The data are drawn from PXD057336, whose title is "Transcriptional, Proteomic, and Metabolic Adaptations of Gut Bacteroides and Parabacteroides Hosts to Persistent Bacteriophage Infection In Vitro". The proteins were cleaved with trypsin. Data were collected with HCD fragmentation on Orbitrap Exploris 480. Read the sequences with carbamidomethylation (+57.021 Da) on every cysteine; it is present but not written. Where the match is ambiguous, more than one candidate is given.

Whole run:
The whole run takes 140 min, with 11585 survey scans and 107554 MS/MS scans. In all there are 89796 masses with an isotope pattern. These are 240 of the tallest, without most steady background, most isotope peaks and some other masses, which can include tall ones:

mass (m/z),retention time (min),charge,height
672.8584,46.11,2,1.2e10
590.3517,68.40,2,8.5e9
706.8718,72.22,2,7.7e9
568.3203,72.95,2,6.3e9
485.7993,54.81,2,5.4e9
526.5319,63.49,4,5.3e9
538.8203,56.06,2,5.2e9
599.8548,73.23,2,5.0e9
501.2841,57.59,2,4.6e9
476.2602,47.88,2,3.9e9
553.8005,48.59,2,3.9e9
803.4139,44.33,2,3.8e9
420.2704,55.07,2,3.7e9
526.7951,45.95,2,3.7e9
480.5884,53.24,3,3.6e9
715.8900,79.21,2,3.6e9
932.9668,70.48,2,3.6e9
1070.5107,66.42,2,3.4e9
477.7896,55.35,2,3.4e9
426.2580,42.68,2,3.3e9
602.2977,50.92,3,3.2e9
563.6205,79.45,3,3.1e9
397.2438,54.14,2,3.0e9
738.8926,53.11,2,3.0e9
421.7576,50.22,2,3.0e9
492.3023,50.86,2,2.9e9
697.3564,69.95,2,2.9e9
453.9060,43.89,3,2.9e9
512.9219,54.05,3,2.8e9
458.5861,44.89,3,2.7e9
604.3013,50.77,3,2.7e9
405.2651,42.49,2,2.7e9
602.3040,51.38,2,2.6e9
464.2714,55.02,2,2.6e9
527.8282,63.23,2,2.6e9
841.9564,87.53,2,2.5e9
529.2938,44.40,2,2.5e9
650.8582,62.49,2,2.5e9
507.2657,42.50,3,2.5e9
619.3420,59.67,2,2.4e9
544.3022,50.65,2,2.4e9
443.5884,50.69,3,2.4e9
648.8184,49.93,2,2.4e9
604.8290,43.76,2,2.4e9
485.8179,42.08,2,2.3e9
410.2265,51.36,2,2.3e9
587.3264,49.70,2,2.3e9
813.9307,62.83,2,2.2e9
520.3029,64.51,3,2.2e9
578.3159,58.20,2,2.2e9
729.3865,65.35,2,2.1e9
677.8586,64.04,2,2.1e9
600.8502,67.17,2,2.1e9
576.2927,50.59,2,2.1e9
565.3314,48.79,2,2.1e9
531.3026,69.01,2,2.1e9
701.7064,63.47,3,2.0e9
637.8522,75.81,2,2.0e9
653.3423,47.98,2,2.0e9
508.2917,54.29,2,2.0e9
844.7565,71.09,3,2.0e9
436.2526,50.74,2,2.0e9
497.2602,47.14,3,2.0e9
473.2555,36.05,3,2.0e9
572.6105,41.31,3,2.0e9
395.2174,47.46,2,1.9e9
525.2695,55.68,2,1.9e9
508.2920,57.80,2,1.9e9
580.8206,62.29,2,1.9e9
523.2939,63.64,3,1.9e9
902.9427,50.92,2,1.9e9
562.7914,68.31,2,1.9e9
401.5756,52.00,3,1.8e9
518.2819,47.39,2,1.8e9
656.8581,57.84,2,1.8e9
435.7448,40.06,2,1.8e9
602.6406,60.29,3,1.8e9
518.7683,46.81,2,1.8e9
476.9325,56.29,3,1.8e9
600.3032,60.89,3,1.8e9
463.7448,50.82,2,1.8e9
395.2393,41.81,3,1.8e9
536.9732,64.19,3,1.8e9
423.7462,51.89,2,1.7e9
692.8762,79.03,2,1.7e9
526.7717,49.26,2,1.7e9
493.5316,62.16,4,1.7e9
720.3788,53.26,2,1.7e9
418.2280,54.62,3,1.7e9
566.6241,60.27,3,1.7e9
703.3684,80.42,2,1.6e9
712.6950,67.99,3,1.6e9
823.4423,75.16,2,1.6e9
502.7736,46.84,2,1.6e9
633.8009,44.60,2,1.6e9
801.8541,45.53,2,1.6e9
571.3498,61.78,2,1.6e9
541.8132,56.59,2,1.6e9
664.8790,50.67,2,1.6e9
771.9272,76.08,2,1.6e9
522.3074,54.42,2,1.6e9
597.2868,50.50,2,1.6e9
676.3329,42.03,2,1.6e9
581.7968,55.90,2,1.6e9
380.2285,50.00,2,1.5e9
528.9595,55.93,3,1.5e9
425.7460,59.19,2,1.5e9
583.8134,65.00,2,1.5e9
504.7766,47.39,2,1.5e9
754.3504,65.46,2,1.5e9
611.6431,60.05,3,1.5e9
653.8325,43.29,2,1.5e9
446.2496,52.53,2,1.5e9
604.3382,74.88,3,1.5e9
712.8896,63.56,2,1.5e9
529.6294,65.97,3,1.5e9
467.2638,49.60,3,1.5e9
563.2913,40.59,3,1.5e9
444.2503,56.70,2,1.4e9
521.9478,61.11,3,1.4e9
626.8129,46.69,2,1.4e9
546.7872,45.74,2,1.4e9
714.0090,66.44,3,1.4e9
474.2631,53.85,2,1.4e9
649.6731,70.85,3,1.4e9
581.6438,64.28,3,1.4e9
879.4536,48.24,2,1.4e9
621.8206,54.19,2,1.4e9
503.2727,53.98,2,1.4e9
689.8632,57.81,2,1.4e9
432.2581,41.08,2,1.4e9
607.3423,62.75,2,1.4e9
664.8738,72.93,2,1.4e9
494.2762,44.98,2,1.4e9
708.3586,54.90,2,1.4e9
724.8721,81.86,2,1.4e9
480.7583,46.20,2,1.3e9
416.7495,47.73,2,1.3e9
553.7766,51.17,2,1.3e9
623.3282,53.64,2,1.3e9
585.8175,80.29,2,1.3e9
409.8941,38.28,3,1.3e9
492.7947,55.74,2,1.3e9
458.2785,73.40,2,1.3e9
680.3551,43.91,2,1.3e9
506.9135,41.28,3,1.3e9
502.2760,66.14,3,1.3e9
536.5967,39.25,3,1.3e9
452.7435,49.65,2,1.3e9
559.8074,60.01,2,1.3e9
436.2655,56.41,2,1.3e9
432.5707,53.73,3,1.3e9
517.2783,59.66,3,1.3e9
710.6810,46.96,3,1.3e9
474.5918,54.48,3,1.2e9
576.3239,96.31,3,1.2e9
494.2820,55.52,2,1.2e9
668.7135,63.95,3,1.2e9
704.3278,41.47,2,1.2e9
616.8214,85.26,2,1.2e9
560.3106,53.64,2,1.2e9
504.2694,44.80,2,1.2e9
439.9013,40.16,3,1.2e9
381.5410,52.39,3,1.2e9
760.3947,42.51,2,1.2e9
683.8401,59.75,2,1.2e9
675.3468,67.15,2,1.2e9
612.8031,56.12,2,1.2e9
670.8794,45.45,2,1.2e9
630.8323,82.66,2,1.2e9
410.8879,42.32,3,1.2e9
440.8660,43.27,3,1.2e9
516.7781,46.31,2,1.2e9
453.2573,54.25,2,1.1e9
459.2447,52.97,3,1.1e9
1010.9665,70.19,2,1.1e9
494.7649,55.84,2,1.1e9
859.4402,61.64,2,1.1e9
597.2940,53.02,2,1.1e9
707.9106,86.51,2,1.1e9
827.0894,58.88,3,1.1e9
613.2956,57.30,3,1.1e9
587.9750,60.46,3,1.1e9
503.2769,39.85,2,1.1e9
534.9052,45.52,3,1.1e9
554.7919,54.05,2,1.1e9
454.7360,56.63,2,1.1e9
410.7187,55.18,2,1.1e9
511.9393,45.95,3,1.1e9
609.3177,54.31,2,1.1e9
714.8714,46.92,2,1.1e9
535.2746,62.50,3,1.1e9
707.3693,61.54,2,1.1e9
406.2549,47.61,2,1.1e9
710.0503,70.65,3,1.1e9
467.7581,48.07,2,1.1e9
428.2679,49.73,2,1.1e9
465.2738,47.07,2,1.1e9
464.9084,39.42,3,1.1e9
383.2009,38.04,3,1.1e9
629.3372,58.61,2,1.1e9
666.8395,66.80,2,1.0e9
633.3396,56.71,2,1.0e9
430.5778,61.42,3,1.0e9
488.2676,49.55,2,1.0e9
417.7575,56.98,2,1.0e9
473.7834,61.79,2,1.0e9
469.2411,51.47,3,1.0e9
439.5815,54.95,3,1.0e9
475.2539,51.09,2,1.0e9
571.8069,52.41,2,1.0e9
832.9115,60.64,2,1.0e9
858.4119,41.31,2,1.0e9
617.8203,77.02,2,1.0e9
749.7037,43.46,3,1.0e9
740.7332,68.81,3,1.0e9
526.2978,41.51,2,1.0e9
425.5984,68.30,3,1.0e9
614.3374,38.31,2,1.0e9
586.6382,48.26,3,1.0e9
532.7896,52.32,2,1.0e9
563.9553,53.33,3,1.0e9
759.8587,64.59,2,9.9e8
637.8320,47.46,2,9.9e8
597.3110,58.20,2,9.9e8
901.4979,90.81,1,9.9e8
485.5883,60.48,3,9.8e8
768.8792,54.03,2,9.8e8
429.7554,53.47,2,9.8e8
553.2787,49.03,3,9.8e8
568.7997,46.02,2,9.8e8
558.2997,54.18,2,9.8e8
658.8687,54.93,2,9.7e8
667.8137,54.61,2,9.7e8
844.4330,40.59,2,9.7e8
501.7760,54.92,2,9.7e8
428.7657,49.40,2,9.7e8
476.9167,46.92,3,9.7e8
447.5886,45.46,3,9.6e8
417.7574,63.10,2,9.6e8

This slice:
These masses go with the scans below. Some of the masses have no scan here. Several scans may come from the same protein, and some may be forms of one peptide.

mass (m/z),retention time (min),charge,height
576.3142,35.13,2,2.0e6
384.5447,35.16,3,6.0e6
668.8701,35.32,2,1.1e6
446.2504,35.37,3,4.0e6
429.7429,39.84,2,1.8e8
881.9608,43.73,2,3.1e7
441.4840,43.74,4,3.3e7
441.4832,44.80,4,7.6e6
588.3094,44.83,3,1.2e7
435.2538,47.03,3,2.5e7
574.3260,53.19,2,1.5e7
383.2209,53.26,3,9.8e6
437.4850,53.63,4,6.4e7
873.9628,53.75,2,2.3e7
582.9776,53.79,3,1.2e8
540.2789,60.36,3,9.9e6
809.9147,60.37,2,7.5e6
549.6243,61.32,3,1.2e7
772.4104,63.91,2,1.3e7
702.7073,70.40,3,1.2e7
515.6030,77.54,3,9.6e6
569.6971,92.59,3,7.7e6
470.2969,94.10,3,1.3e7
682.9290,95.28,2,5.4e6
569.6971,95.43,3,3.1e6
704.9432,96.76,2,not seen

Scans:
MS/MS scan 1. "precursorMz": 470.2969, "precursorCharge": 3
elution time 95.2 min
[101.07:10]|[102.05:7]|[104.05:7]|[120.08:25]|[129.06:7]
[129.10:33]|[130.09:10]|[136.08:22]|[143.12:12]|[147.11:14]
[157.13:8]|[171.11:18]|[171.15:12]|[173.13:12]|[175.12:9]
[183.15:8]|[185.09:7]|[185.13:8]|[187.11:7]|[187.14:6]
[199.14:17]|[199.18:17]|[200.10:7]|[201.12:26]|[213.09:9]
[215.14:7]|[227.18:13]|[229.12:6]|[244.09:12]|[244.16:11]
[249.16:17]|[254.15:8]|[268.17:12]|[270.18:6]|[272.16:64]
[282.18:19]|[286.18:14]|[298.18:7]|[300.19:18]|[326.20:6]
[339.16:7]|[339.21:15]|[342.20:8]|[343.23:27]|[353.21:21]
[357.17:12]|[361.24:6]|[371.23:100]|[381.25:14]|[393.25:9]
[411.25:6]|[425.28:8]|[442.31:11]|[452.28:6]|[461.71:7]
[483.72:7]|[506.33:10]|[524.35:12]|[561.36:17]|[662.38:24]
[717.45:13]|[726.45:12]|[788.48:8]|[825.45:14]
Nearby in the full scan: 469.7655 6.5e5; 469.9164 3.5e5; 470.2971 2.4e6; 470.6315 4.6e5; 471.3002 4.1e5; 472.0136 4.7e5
Explained peaks: 147.11 is y1, 361.24 is y3, 561.36 is y5, 717.45 is y7, 788.48 is y8, 411.25 is b4, 524.35 is b5, 129.10 is y1-H2O, 130.09 is y1-NH3, 343.23 is y3-H2O, 442.31 is y4-H2O, 393.25 is b4-H2O, 506.33 is b5-H2O, 183.15 is a2
Candidate peptides:
1. LPISIPAGVTVTLK [99%]

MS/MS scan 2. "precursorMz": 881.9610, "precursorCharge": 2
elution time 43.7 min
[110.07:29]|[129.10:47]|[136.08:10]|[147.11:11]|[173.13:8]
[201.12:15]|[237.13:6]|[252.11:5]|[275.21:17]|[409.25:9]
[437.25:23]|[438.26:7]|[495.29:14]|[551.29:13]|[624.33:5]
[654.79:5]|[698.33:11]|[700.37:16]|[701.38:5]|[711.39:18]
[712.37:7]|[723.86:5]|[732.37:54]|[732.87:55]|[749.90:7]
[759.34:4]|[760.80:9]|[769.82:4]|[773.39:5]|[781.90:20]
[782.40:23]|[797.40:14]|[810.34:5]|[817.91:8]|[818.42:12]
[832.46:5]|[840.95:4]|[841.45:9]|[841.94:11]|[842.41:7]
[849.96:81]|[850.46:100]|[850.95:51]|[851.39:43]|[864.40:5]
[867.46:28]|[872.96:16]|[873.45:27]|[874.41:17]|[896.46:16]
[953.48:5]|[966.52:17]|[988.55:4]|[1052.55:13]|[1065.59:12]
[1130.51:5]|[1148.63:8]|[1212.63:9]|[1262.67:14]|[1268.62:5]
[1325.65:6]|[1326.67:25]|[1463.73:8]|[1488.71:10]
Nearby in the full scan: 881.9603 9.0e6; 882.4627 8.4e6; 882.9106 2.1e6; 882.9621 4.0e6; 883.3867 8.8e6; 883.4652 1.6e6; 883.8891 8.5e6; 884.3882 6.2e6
Explained peaks: 147.11 is y1, 275.21 is y2, 495.29 is y4, 624.33 is y5, 867.46 is y8, 966.52 is y9, 1065.59 is y10, 1212.63 is y11, 1326.67 is y12, 1463.73 is y13, 732.37 is y13 2+, 781.90 is y14 2+, 201.12 is b2, 437.25 is b4, 551.29 is b5, 698.33 is b6, 797.40 is b7, 896.46 is b8, 953.48 is b9, 1052.55 is b10, 1268.62 is b12, 1325.65 is b13, 1488.71 is b14, 129.10 is y1-H2O, 1148.63 is y11-CH4SO, 1262.67 is y12-CH4SO, 700.37 is y13-CH4SO 2+, 723.86 is y13-NH3 2+, 749.90 is y14-CH4SO 2+, 773.39 is y14-NH3 2+, 832.46 is b8-CH4SO, 988.55 is b10-CH4SO, 173.13 is a2, 409.25 is a4, 849.96 is precursor-CH4SO 2+, 872.96 is precursor-H2O 2+, 873.45 is precursor-NH3 2+, 237.13 is VH internal, 252.11 is HN internal, 110.07 is Imm-H, 136.08 is Imm-Y, 732.87 is y13 2+ isotope, 782.40 is y14 2+ isotope, 850.46 is precursor-CH4SO 2+ isotope
Candidate peptides:
1. SLVHNM(ox)VVGVSEGYKK [99%]

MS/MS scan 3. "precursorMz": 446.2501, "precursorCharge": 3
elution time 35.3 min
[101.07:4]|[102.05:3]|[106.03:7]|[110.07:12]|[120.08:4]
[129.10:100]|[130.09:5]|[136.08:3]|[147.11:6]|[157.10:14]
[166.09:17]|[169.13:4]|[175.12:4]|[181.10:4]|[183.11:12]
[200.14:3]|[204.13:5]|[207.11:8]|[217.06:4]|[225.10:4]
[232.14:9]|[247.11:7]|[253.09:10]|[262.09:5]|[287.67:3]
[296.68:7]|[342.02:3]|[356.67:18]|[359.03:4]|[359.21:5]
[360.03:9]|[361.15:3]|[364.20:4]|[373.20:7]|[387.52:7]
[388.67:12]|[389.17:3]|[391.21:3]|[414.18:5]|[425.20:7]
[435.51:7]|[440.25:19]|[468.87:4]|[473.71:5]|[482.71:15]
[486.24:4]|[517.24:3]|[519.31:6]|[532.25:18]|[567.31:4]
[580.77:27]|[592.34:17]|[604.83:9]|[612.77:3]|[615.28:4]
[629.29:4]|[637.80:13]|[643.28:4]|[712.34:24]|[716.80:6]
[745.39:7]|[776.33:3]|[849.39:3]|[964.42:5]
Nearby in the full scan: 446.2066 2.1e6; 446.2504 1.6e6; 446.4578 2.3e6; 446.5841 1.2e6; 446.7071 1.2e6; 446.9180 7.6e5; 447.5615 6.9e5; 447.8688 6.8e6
Explained peaks: 147.11 is y1, 204.13 is y2, 592.34 is y5, 296.68 is y5 2+, 391.21 is b3, 519.31 is b4, 745.39 is b6, 373.20 is b6 2+, 567.31 is b9 2+, 129.10 is y1-H2O, 130.09 is y1-NH3, 364.20 is b6-H2O 2+, 207.11 is a2, 440.25 is precursor-H2O 3+, 102.05 is Imm-E, 120.08 is Imm-F, 136.08 is Imm-Y
Candidate peptides:
1. SFRKPEPYKGK [99%]

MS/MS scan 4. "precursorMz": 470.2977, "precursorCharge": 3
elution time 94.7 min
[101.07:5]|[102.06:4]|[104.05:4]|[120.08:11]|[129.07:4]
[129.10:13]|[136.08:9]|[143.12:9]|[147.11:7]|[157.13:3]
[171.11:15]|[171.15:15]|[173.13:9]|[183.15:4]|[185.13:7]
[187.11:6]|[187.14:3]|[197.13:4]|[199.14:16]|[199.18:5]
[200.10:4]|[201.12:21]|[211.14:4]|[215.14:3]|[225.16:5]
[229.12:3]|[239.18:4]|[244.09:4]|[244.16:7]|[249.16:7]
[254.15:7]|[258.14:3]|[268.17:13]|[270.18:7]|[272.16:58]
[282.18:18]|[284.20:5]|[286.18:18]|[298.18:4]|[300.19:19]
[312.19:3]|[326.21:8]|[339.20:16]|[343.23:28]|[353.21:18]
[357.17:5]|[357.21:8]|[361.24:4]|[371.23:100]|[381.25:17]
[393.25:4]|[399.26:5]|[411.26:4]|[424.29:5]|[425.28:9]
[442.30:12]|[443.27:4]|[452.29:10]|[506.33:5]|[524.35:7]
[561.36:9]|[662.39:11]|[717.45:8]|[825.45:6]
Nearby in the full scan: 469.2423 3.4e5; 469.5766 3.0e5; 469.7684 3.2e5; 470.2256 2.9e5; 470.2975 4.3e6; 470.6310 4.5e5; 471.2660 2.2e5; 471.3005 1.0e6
The same precursor as scan 1 and at about the same time. Recurring here: scan 1's b4, b5, y1, y3, y5 and y7.
Explained peaks: 147.11 is y1, 361.24 is y3, 561.36 is y5, 717.45 is y7, 443.27 is y9 2+, 211.14 is b2, 411.26 is b4, 524.35 is b5, 129.10 is y1-H2O, 343.23 is y3-H2O, 442.30 is y4-H2O, 393.25 is b4-H2O, 506.33 is b5-H2O, 183.15 is a2
Candidate peptides:
1. LPISIPAGVTVTLK [90%]

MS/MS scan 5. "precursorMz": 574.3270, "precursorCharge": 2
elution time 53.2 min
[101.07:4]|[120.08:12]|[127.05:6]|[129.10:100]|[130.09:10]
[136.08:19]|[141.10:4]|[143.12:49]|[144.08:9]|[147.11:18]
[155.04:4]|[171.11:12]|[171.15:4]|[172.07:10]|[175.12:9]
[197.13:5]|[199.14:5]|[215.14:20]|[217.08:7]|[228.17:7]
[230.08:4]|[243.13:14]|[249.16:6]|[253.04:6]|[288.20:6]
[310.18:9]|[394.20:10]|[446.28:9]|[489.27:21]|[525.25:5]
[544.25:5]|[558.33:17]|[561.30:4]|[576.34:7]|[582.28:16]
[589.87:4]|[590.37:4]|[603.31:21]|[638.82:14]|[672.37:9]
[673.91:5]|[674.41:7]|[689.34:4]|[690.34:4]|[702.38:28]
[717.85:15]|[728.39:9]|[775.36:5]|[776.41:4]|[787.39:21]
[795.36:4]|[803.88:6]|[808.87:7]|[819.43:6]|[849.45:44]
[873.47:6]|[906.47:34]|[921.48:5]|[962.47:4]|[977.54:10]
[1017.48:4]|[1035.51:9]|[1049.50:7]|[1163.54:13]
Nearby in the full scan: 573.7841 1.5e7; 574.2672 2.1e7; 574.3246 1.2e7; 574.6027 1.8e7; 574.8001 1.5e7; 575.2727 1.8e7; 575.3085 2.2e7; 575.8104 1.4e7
Explained peaks: 175.12 is y1, 288.20 is y2, 603.31 is y5, 702.38 is y6, 849.45 is y7, 977.54 is y8, 489.27 is y8 2+, 171.11 is b2, 446.28 is b4, 143.12 is a2, 120.08 is Imm-F
Candidate peptides:
1. GIKFVGEEIR [99%]
Probably co-isolated: NGDGTINSADRYFYK (3+, m/z 574.27): 147.11 is y1, 172.07 is b2, 310.18 is y2, 776.41 is y5, 962.47 is y7, 1049.50 is y8, 1163.54 is y9

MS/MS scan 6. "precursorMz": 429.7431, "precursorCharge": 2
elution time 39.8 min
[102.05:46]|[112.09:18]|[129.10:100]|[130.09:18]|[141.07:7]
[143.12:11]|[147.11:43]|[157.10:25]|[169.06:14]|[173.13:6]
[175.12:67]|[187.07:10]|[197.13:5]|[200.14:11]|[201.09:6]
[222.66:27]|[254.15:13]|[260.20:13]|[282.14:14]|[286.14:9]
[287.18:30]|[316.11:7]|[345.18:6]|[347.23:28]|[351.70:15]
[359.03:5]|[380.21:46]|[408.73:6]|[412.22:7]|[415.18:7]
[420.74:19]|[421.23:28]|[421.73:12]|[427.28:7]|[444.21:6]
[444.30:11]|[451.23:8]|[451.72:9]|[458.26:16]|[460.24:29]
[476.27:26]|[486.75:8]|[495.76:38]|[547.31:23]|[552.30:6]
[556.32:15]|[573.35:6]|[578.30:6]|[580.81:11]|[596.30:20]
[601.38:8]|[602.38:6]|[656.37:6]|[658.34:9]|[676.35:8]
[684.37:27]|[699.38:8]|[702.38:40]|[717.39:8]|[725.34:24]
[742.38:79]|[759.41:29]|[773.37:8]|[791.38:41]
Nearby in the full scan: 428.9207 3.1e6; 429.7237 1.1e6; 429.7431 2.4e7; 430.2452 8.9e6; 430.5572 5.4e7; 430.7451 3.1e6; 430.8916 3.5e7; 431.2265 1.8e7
Explained peaks: 175.12 is y1, 444.30 is y3, 573.35 is y4, 287.18 is y4 2+, 351.70 is y5 2+, 759.41 is y6, 380.21 is y6 2+, 157.10 is b2, 286.14 is b3, 415.18 is b4, 684.37 is b6, 427.28 is y3-NH3, 556.32 is y4-NH3, 742.38 is y6-NH3, 129.10 is a2, 656.37 is a6, 420.74 is precursor-H2O 2+, 421.23 is precursor-NH3 2+, 169.06 is GE-H2O internal, 187.07 is GE internal, 316.11 is GEE internal, 102.05 is Imm-E, 112.09 is Imm-R-NH3
Candidate peptides:
1. VGEEIRR [95%]

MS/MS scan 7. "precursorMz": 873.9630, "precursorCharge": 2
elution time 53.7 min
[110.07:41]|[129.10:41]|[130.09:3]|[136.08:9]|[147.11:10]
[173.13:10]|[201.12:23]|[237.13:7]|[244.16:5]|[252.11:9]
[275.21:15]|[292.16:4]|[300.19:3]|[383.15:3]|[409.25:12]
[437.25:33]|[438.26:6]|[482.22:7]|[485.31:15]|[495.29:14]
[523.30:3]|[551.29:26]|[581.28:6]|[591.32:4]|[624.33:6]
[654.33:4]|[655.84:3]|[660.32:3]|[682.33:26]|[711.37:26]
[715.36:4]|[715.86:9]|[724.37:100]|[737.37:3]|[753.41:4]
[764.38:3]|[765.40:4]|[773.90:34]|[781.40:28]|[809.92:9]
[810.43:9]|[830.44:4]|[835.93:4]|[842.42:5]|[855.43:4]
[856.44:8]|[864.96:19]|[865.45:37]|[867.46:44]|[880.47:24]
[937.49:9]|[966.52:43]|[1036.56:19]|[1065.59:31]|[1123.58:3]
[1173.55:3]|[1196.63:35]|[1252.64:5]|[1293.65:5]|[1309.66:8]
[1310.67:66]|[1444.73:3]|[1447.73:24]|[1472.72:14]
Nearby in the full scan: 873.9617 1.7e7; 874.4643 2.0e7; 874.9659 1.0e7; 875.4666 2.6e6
Against scan 2, the neutral mass is about 16.00 Da lighter. Recurring here: scan 2's b5, y1, y2, y4, y5, y8, y9 and y10. Shifted by that mass: that scan's b6 to 682.33, b7 to 781.40, b8 to 880.47, b9 to 937.49, b10 to 1036.56.
Explained peaks: 147.11 is y1, 275.21 is y2, 495.29 is y4, 624.33 is y5, 711.37 is y6, 810.43 is y7, 867.46 is y8, 966.52 is y9, 1065.59 is y10, 1196.63 is y11, 1310.67 is y12, 655.84 is y12 2+, 1447.73 is y13, 724.37 is y13 2+, 773.90 is y14 2+, 830.44 is y15 2+, 201.12 is b2, 300.19 is b3, 437.25 is b4, 551.29 is b5, 682.33 is b6, 781.40 is b7, 880.47 is b8, 937.49 is b9, 1036.56 is b10, 1123.58 is b11, 1252.64 is b12, 1309.66 is b13, 1472.72 is b14, 129.10 is y1-H2O, 130.09 is y1-NH3, 1293.65 is y12-NH3, 715.36 is y13-H2O 2+, 715.86 is y13-NH3 2+, 765.40 is y14-NH3 2+, 173.13 is a2, 409.25 is a4, 523.30 is a5, 654.33 is a6, 753.41 is a7, 864.96 is precursor-H2O 2+, 865.45 is precursor-NH3 2+, 237.13 is VH internal, 252.11 is HN internal, 292.16 is YK internal, 383.15 is HNM internal, 482.22 is VHNM internal, 110.07 is Imm-H, 136.08 is Imm-Y
Candidate peptides:
1. SLVHNMVVGVSEGYKK [99%]

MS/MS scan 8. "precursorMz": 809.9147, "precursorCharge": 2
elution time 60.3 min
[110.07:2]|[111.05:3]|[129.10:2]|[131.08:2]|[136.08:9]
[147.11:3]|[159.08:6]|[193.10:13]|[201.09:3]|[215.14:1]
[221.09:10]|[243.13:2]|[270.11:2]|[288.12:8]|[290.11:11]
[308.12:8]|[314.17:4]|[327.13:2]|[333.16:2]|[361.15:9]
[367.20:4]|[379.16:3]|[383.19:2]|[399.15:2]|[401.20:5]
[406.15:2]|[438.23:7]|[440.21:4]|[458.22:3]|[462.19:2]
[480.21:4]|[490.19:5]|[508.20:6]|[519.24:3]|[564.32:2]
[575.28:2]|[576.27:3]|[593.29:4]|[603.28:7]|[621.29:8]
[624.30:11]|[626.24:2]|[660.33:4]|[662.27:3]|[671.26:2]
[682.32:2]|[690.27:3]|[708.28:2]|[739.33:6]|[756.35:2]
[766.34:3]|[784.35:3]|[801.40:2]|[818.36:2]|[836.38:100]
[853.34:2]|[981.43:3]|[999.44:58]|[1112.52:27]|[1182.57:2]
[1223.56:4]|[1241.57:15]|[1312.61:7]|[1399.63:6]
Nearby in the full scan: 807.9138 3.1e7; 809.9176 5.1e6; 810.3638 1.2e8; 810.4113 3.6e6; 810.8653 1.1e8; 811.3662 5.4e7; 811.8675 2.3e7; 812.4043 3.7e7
Relative to scan 7, the neutral mass is about 128.10 Da lighter. Shared peaks include that scan's b6 and y1. Moved by the same mass, divided by the ion's charge: that scan's y4 to 367.20 (y3 here), y12 to 1182.57 (y11 here), y13 2+ to 660.33 (y12 2+ here).
Explained peaks: 147.11 is y1, 367.20 is y3, 1182.57 is y11, 660.33 is y12 2+, 682.32 is b6, 129.10 is y1-H2O, 801.40 is precursor-NH3 2+, 110.07 is Imm-H, 136.08 is Imm-Y
Candidate peptides:
1. SLVHNMVVGVSEGYK [90%]
Probably co-isolated: GYSAELYPDGEAGYK (2+, m/z 810.36): 221.09 is b2, 308.12 is b3, 379.16 is b4, 438.23 is y4, 508.20 is b5, 621.29 is b6, 624.30 is y6, 784.35 is b7, 836.38 is y8, 999.44 is y9, 1112.52 is y10, 1241.57 is y11, 1312.61 is y12, 1399.63 is y13

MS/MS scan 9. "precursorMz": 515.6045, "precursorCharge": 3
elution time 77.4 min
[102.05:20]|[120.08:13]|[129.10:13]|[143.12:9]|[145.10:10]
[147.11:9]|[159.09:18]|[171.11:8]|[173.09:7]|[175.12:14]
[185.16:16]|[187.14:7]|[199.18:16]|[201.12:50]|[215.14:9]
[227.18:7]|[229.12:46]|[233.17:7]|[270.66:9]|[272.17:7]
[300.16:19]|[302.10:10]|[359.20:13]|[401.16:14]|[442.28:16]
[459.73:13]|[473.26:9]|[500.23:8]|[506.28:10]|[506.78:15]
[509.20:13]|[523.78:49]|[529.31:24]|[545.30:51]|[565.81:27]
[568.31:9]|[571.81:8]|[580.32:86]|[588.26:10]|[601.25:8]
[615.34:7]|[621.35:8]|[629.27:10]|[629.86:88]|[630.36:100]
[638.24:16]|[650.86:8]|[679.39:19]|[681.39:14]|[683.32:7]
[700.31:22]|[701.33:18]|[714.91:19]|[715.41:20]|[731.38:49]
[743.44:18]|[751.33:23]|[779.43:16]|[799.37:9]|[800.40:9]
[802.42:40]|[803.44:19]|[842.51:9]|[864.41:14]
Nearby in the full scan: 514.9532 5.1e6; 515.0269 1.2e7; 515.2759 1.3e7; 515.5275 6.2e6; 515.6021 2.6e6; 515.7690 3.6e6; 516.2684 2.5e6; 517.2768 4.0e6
Explained peaks: 147.11 is y1, 509.20 is y4, 638.24 is y5, 751.33 is y6, 864.41 is y7, 568.31 is b5, 681.39 is b6, 129.10 is y1-H2O, 102.05 is Imm-E
Candidate peptides:
1. N(deam)KNPLIILESCDK [55%]
2. NKN(deam)PLIILESCDK [30%]

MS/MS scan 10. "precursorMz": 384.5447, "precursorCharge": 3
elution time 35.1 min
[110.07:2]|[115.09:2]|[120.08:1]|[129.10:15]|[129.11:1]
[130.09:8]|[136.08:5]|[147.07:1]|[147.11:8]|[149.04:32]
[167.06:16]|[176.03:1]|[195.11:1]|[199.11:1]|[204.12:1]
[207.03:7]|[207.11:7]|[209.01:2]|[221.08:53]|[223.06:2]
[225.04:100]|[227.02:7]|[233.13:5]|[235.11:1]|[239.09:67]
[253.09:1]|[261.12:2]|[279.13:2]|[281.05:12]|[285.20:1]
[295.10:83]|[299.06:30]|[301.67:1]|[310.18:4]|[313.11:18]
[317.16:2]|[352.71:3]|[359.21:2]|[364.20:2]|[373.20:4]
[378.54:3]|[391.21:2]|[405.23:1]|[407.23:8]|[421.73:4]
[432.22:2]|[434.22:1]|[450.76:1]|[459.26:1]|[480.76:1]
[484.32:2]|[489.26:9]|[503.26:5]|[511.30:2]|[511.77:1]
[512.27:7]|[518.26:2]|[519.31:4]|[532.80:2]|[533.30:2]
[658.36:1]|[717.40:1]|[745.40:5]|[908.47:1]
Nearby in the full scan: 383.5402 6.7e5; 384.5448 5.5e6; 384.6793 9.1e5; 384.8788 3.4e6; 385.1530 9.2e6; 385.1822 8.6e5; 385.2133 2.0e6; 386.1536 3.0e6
Compared with scan 3, this peptide measures about 185.12 Da lighter. Recurring here: scan 3's b3, b4, b6, b6 2+ and y1. Shifted by that mass, divided by the ion's charge: scan 3's y5 to 407.23 (y3 here), y5 2+ to 204.12 (y3 2+ here).
Explained peaks: 147.11 is y1, 310.18 is y2, 407.23 is y3, 204.12 is y3 2+, 317.16 is y5 2+, 459.26 is y7 2+, 532.80 is y8 2+, 235.11 is b2, 391.21 is b3, 519.31 is b4, 745.40 is b6, 373.20 is b6 2+, 421.73 is b7 2+, 503.26 is b8 2+, 129.10 is y1-H2O, 130.09 is y1-NH3, 518.26 is y4-H2O, 450.76 is y7-NH3 2+, 364.20 is b6-H2O 2+, 207.11 is a2, 717.40 is a6, 378.54 is precursor-H2O 3+, 120.08 is Imm-F, 129.11 is Imm-R, 136.08 is Imm-Y, 533.30 is y8 2+ isotope
Candidate peptides:
1. SFRKPEPYK [90%]

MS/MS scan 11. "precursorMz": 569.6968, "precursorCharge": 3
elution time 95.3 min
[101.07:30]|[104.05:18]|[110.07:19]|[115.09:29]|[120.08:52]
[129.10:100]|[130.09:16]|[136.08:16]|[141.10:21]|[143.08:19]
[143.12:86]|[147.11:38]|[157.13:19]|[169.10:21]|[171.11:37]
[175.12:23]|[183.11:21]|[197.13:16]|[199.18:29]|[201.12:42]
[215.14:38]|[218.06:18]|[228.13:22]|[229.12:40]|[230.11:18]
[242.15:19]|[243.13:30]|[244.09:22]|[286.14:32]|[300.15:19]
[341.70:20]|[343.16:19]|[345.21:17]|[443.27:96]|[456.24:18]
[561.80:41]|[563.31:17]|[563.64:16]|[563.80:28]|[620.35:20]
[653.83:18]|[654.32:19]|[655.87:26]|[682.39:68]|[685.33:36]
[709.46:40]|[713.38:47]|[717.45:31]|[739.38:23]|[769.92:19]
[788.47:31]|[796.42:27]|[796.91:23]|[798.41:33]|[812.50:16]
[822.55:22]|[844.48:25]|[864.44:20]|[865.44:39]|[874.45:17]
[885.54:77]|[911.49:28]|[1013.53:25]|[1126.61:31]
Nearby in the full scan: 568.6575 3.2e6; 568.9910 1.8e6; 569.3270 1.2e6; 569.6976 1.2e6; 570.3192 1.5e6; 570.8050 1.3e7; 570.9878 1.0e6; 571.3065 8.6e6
Relative to scan 4, this peptide measures about 298.20 Da heavier. The peaks in common include scan 4's y1, y7 and y9 2+. Shifted by that mass: that scan's b4 to 709.46 (b7 here), b5 to 822.55 (b8 here).
Explained peaks: 147.11 is y1, 717.45 is y7, 885.54 is y9, 443.27 is y9 2+, 171.11 is b2, 709.46 is b7, 822.55 is b8, 129.10 is y1-H2O, 130.09 is y1-NH3, 141.10 is b3-H2O 2+, 143.12 is a2, 228.13 is AGV internal
Candidate peptides:
1. IGKLPISIPAGVTVTLK [90%]

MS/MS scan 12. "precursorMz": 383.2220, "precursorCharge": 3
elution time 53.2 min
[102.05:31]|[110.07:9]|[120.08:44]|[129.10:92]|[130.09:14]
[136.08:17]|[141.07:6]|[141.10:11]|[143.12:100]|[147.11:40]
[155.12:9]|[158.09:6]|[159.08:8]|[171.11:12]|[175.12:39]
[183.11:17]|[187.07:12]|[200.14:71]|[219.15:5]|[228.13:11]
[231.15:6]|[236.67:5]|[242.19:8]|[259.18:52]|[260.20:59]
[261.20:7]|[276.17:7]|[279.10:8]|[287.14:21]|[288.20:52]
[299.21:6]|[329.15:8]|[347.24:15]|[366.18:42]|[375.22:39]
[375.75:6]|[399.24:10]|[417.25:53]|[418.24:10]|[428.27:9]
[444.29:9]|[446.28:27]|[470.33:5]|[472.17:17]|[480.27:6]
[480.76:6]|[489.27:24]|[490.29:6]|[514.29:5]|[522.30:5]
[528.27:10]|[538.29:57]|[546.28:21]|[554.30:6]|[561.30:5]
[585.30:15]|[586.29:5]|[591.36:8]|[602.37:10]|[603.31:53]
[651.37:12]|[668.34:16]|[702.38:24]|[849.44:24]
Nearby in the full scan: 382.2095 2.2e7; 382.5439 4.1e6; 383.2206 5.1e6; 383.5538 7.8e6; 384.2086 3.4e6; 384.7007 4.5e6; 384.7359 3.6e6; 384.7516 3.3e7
Same neutral mass as scan 5, in a different charge state and at about the same time. Shared peaks include that scan's b2, b4, y1, y2, y5, y6, y7 and y8 2+.
Explained peaks: 175.12 is y1, 288.20 is y2, 417.25 is y3, 546.28 is y4, 603.31 is y5, 702.38 is y6, 849.44 is y7, 489.27 is y8 2+, 171.11 is b2, 299.21 is b3, 446.28 is b4, 602.37 is b6, 158.09 is y1-NH3, 399.24 is y3-H2O, 528.27 is y4-H2O, 585.30 is y5-H2O, 480.27 is y8-H2O 2+, 480.76 is y8-NH3 2+, 141.10 is b3-H2O 2+, 428.27 is b4-H2O, 143.12 is a2, 159.08 is GE-CO internal, 187.07 is GE internal, 242.19 is IK internal, 276.17 is KF internal, 102.05 is Imm-E, 120.08 is Imm-F
Candidate peptides:
1. GIKFVGEEIR [99%]

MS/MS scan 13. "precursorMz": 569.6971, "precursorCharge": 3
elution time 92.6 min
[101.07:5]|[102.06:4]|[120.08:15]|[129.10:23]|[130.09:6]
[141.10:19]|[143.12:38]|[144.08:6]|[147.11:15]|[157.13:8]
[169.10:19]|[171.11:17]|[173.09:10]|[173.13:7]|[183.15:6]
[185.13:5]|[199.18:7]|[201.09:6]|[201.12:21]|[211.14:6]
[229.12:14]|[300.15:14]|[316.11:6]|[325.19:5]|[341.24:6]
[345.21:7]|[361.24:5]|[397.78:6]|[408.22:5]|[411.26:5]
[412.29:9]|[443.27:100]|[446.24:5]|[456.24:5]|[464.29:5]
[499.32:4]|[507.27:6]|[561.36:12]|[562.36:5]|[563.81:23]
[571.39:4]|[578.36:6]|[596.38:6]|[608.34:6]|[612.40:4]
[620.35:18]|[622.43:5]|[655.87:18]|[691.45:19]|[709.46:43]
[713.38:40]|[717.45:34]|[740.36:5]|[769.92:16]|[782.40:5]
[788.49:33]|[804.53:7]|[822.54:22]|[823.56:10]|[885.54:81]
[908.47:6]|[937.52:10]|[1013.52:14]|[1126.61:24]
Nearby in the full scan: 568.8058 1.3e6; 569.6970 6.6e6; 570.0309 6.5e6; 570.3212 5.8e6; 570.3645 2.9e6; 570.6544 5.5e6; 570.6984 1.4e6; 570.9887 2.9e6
Same precursor as scan 11, but 3 min earlier. Shared peaks include that scan's b2, b7, b8, y1, y7, y9 and y9 2+.
Explained peaks: 147.11 is y1, 361.24 is y3, 561.36 is y5, 717.45 is y7, 788.49 is y8, 885.54 is y9, 443.27 is y9 2+, 171.11 is b2, 412.29 is b4, 622.43 is b6, 709.46 is b7, 822.54 is b8, 129.10 is y1-H2O, 130.09 is y1-NH3, 141.10 is b3-H2O 2+, 691.45 is b7-H2O, 804.53 is b8-H2O, 143.12 is a2, 169.10 is PA internal, 173.13 is IS-CO internal, 183.15 is LP-CO internal, 201.12 is IS internal, 211.14 is LP internal, 325.19 is PAGV internal, 411.26 is LPIS internal
Candidate peptides:
1. IGKLPISIPAGVTVTLK [99%]

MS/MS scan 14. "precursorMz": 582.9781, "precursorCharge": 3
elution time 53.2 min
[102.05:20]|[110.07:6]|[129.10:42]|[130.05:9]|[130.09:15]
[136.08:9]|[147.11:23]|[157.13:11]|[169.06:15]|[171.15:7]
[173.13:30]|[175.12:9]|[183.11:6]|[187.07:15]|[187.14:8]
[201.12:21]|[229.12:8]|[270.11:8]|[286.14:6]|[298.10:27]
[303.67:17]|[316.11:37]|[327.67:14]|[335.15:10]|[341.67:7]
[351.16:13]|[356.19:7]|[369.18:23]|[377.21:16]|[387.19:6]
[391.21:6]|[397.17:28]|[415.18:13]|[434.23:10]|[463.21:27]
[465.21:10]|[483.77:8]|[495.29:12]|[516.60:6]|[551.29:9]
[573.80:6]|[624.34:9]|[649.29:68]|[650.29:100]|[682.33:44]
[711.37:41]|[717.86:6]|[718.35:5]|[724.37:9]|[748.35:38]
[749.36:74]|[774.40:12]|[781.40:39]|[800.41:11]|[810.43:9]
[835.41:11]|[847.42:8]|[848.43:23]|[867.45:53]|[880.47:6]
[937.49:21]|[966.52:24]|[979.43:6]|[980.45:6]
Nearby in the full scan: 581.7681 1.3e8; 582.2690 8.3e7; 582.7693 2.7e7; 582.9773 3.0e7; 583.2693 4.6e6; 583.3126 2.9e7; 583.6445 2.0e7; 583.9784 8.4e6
Same neutral mass as scan 7, in a different charge state and at about the same time. The peaks in common include scan 7's y1, y4, y5, y6, y7, y8, y9 and y13 2+.
Explained peaks: 147.11 is y1, 495.29 is y4, 624.34 is y5, 711.37 is y6, 356.19 is y6 2+, 810.43 is y7, 867.45 is y8, 434.23 is y8 2+, 966.52 is y9, 483.77 is y9 2+, 724.37 is y13 2+, 201.12 is b2, 551.29 is b5, 682.33 is b6, 341.67 is b6 2+, 781.40 is b7, 391.21 is b7 2+, 880.47 is b8, 937.49 is b9, 129.10 is y1-H2O, 130.09 is y1-NH3, 183.11 is b2-H2O, 173.13 is a2, 102.05 is Imm-E, 110.07 is Imm-H, 136.08 is Imm-Y
Candidate peptides:
1. SLVHNMVVGVSEGYKK [99%]
Probably co-isolated: EGEVVWQCR (2+, m/z 581.77): 175.12 is y1, 187.07 is b2, 316.11 is b3, 335.15 is y2, 415.18 is b4, 463.21 is y3, 649.29 is y4, 748.35 is y5, 847.42 is y6

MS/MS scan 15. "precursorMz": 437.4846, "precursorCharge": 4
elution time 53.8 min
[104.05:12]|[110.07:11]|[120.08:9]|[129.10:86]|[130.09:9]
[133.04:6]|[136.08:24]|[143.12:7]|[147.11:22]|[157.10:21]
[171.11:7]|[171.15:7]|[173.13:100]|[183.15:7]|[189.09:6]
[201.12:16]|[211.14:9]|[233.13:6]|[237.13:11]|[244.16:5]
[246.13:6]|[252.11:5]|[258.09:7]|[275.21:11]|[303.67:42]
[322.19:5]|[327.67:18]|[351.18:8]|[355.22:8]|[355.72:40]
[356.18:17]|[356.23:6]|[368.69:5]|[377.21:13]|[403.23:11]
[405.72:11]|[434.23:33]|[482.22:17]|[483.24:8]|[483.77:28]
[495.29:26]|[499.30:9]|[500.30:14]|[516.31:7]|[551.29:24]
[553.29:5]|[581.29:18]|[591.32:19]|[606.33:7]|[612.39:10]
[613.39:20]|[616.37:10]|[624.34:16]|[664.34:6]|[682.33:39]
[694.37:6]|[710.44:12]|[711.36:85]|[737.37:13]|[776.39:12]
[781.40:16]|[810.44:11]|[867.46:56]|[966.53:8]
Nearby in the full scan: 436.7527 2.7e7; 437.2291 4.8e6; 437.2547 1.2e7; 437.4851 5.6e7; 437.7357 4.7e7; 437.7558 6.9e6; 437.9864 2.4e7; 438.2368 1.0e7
Same neutral mass as scan 7, at another charge and at about the same time. Shared peaks include scan 7's y1, y2, y4, y5, y6, y7, y8 and y9.
Explained peaks: 147.11 is y1, 275.21 is y2, 495.29 is y4, 624.34 is y5, 711.36 is y6, 810.44 is y7, 405.72 is y7 2+, 867.46 is y8, 434.23 is y8 2+, 966.53 is y9, 483.77 is y9 2+, 201.12 is b2, 551.29 is b5, 682.33 is b6, 781.40 is b7, 129.10 is y1-H2O, 130.09 is y1-NH3, 606.33 is y5-H2O, 553.29 is b11-H2O 2+, 173.13 is a2, 157.10 is VG internal, 237.13 is VH internal, 252.11 is HN internal, 351.18 is VHN internal, 482.22 is VHNM internal, 104.05 is Imm-M, 110.07 is Imm-H, 136.08 is Imm-Y
Candidate peptides:
1. SLVHNMVVGVSEGYKK [99%]

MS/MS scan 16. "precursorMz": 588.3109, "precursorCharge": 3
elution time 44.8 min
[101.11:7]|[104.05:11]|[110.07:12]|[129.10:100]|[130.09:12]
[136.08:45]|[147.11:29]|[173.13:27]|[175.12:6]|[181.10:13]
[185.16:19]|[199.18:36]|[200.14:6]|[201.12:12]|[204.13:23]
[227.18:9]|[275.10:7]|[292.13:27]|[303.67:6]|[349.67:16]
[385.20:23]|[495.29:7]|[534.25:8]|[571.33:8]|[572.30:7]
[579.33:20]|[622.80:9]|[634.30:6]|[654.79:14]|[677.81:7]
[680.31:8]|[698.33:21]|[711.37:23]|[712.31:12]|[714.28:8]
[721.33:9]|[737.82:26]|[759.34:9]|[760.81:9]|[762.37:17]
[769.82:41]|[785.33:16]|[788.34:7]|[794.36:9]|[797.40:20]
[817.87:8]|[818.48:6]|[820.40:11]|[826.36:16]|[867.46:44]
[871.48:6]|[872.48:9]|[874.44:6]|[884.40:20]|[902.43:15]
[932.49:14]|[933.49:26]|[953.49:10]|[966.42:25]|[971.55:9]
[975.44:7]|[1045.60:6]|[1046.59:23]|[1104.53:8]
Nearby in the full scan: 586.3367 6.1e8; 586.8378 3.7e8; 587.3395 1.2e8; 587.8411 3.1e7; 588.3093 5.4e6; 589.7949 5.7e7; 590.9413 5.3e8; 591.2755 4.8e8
The same neutral mass as scan 2, in a different charge state. Shared peaks include that scan's b2, b6, b7, b9, y1, y4 and y8.
Explained peaks: 147.11 is y1, 495.29 is y4, 711.37 is y6, 867.46 is y8, 201.12 is b2, 698.33 is b6, 349.67 is b6 2+, 797.40 is b7, 953.49 is b9, 129.10 is y1-H2O, 130.09 is y1-NH3, 173.13 is a2, 101.11 is Imm-K, 104.05 is Imm-M, 110.07 is Imm-H, 136.08 is Imm-Y
Candidate peptides:
1. SLVHNM(ox)VVGVSEGYKK [99%]

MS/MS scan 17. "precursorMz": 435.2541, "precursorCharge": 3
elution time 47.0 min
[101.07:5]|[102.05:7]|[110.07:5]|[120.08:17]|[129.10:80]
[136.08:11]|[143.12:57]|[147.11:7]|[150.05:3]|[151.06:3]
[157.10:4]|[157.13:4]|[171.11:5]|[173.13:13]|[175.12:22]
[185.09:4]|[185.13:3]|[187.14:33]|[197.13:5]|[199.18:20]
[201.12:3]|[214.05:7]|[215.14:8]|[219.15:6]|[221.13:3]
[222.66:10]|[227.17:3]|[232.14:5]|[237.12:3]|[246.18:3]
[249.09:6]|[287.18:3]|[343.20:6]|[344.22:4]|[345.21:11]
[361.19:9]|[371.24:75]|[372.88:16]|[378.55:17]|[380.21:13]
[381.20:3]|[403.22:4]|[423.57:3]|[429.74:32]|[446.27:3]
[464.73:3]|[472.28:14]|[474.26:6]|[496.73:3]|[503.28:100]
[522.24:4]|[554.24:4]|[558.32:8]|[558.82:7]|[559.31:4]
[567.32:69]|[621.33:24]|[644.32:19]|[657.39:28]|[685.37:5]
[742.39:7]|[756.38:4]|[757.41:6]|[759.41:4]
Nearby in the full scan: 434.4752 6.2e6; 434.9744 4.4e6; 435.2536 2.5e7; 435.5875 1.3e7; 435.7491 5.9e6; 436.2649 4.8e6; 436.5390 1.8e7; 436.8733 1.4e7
Against scan 12, this peptide measures about 156.10 Da heavier. Recurring here: that scan's b2, b4 and y1. Shifted by that mass, divided by the ion's charge: scan 12's y5 to 759.41 (y6 here), y8 2+ to 567.32 (y9 2+ here).
Explained peaks: 175.12 is y1, 222.66 is y3 2+, 287.18 is y4 2+, 759.41 is y6, 380.21 is y6 2+, 429.74 is y7 2+, 503.28 is y8 2+, 567.32 is y9 2+, 378.55 is y9 3+, 171.11 is b2, 446.27 is b4, 685.37 is y5-NH3, 742.39 is y6-NH3, 558.32 is y9-H2O 2+, 558.82 is y9-NH3 2+, 143.12 is a2, 129.10 is VG-CO internal, 157.10 is VG internal, 102.05 is Imm-E, 120.08 is Imm-F
Candidate peptides:
1. GIKFVGEEIRR [99%]

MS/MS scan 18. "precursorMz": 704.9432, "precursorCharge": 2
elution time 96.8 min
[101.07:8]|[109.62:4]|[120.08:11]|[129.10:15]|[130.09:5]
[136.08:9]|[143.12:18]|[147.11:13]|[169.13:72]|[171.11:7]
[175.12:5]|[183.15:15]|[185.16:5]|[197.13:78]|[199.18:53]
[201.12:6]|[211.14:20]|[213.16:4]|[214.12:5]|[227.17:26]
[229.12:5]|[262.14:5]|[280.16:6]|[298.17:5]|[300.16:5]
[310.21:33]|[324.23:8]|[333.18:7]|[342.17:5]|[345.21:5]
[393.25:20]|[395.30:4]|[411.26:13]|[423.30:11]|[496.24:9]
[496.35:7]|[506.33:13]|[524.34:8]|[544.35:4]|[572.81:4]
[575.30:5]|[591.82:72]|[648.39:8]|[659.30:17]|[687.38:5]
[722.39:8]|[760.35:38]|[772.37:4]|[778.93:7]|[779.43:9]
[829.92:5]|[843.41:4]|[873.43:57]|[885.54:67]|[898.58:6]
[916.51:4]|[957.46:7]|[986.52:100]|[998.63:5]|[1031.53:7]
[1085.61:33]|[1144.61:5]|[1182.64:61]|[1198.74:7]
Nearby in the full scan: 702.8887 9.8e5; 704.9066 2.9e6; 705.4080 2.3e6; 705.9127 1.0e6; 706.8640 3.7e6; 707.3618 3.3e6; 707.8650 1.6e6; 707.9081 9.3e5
Same neutral mass as scan 4, at another charge, but 2 min later. The peaks in common include scan 4's b2, b4, b5 and y1.
Explained peaks: 147.11 is y1, 885.54 is y9, 998.63 is y10, 1198.74 is y12, 211.14 is b2, 324.23 is b3, 411.26 is b4, 524.34 is b5, 129.10 is y1-H2O, 130.09 is y1-NH3, 393.25 is b4-H2O, 506.33 is b5-H2O, 183.15 is a2, 496.35 is a5
Candidate peptides:
1. LPISIPAGVTVTLK [90%]
Probably co-isolated: ILPVIITYYADK (2+, m/z 704.91): 227.17 is b2, 333.18 is y3, 423.30 is b4, 496.24 is y4, 760.35 is y6, 873.43 is y7, 986.52 is y8, 1182.64 is y10

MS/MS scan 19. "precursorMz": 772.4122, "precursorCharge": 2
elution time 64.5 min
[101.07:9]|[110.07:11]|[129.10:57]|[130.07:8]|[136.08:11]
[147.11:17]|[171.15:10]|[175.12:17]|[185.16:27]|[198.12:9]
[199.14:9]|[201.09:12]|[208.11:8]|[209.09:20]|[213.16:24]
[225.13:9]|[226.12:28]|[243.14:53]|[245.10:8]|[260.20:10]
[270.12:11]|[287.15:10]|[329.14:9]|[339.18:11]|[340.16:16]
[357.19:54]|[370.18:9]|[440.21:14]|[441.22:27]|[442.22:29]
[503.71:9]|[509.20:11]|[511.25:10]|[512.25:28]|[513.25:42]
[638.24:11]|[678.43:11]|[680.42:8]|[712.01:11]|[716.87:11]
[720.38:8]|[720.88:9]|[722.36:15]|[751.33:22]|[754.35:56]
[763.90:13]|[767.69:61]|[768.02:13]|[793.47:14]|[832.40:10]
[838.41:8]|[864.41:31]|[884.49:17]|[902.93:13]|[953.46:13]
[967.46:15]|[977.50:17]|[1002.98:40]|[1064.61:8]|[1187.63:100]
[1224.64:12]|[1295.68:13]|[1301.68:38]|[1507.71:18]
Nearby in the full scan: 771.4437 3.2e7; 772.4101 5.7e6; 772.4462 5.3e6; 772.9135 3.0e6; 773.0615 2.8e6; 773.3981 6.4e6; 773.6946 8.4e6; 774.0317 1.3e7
Explained peaks: 147.11 is y1, 509.20 is y4, 638.24 is y5, 751.33 is y6, 864.41 is y7, 977.50 is y8, 1187.63 is y10, 1301.68 is y11, 243.14 is b2, 357.19 is b3, 680.42 is b6, 129.10 is y1-H2O, 225.13 is b2-H2O, 226.12 is b2-NH3, 339.18 is b3-H2O, 340.16 is b3-NH3, 763.90 is precursor-NH3 2+
Candidate peptides:
1. NKNPLIILESCDK [99%]

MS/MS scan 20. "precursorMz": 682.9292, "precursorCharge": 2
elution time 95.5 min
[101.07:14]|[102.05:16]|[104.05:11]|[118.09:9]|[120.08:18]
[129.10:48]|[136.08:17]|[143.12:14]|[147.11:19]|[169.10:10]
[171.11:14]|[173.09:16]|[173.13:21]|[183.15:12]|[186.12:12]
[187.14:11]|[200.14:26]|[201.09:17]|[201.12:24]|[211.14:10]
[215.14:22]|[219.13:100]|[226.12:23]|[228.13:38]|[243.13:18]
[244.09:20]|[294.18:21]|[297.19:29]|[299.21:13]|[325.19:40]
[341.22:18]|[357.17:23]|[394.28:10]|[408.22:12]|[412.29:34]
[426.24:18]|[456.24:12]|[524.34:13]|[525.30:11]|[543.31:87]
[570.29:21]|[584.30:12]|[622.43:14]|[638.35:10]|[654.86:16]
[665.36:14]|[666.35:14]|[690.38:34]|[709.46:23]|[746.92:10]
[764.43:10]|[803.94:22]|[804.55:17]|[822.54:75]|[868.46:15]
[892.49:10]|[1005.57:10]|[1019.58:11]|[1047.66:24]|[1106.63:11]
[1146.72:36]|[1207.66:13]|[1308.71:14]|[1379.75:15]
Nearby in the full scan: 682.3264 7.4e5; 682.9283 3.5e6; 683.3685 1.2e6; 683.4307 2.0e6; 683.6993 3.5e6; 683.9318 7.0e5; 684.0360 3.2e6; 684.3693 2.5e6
Against scan 11, the neutral mass is about 342.22 Da lighter. Shared peaks include that scan's b2, b7 and b8. Shifted by that mass: that scan's y9 to 543.31 (y6 here).
Explained peaks: 118.09 is y1, 219.13 is y2, 543.31 is y6, 171.11 is b2, 299.21 is b3, 412.29 is b4, 622.43 is b6, 709.46 is b7, 822.54 is b8, 1047.66 is b11, 1146.72 is b12, 201.12 is y2-H2O, 394.28 is b4-H2O, 143.12 is a2, 226.12 is PAG internal, 228.13 is AGV internal, 325.19 is PAGV internal, 426.24 is PAGVT internal
Candidate peptides:
1. IGKLPISIPAGVTV [99%]

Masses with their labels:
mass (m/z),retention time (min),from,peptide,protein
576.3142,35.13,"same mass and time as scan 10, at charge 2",SFRKPEPYK,rplF
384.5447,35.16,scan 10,SFRKPEPYK,rplF
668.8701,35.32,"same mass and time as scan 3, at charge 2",SFRKPEPYKGK,rplF
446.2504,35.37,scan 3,SFRKPEPYKGK,rplF
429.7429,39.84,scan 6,VGEEIRR,rplF
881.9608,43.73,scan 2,SLVHNM(ox)VVGVSEGYKK,rplF
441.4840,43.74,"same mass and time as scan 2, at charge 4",SLVHNM(ox)VVGVSEGYKK,rplF
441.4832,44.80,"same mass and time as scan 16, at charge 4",SLVHNM(ox)VVGVSEGYKK,rplF
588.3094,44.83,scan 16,SLVHNM(ox)VVGVSEGYKK,rplF
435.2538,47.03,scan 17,GIKFVGEEIRR,rplF
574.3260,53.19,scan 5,GIKFVGEEIR,rplF
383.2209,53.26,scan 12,GIKFVGEEIR,rplF
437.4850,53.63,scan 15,SLVHNMVVGVSEGYKK,rplF
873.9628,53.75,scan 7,SLVHNMVVGVSEGYKK,rplF
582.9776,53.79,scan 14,SLVHNMVVGVSEGYKK,rplF
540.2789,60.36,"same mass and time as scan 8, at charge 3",SLVHNMVVGVSEGYK,rplF
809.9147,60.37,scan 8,SLVHNMVVGVSEGYK,rplF
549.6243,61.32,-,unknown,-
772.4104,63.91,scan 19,NKNPLIILESCDK,rplF
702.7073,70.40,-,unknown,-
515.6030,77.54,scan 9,N(deam)KNPLIILESCDK (site uncertain),rplF
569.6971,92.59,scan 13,IGKLPISIPAGVTVTLK,rplF
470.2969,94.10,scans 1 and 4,LPISIPAGVTVTLK,rplF
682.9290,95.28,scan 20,IGKLPISIPAGVTV,rplF
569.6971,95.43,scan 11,IGKLPISIPAGVTVTLK,rplF
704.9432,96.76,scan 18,LPISIPAGVTVTLK,rplF

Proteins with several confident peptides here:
- Scans 1, 2, 3, 4, 5, 6, 7, 8, 9, 10, 11, 12, 13, 14, 15, 16, 17, 18, 19 and 20: 11 peptides of Large ribosomal subunit protein uL6 (rplF, A0A6N2REF5, Bacteroides intestinalis). These scans cover residues 4-20, 75-90, 135-147 and 159-180 of its 189 residues.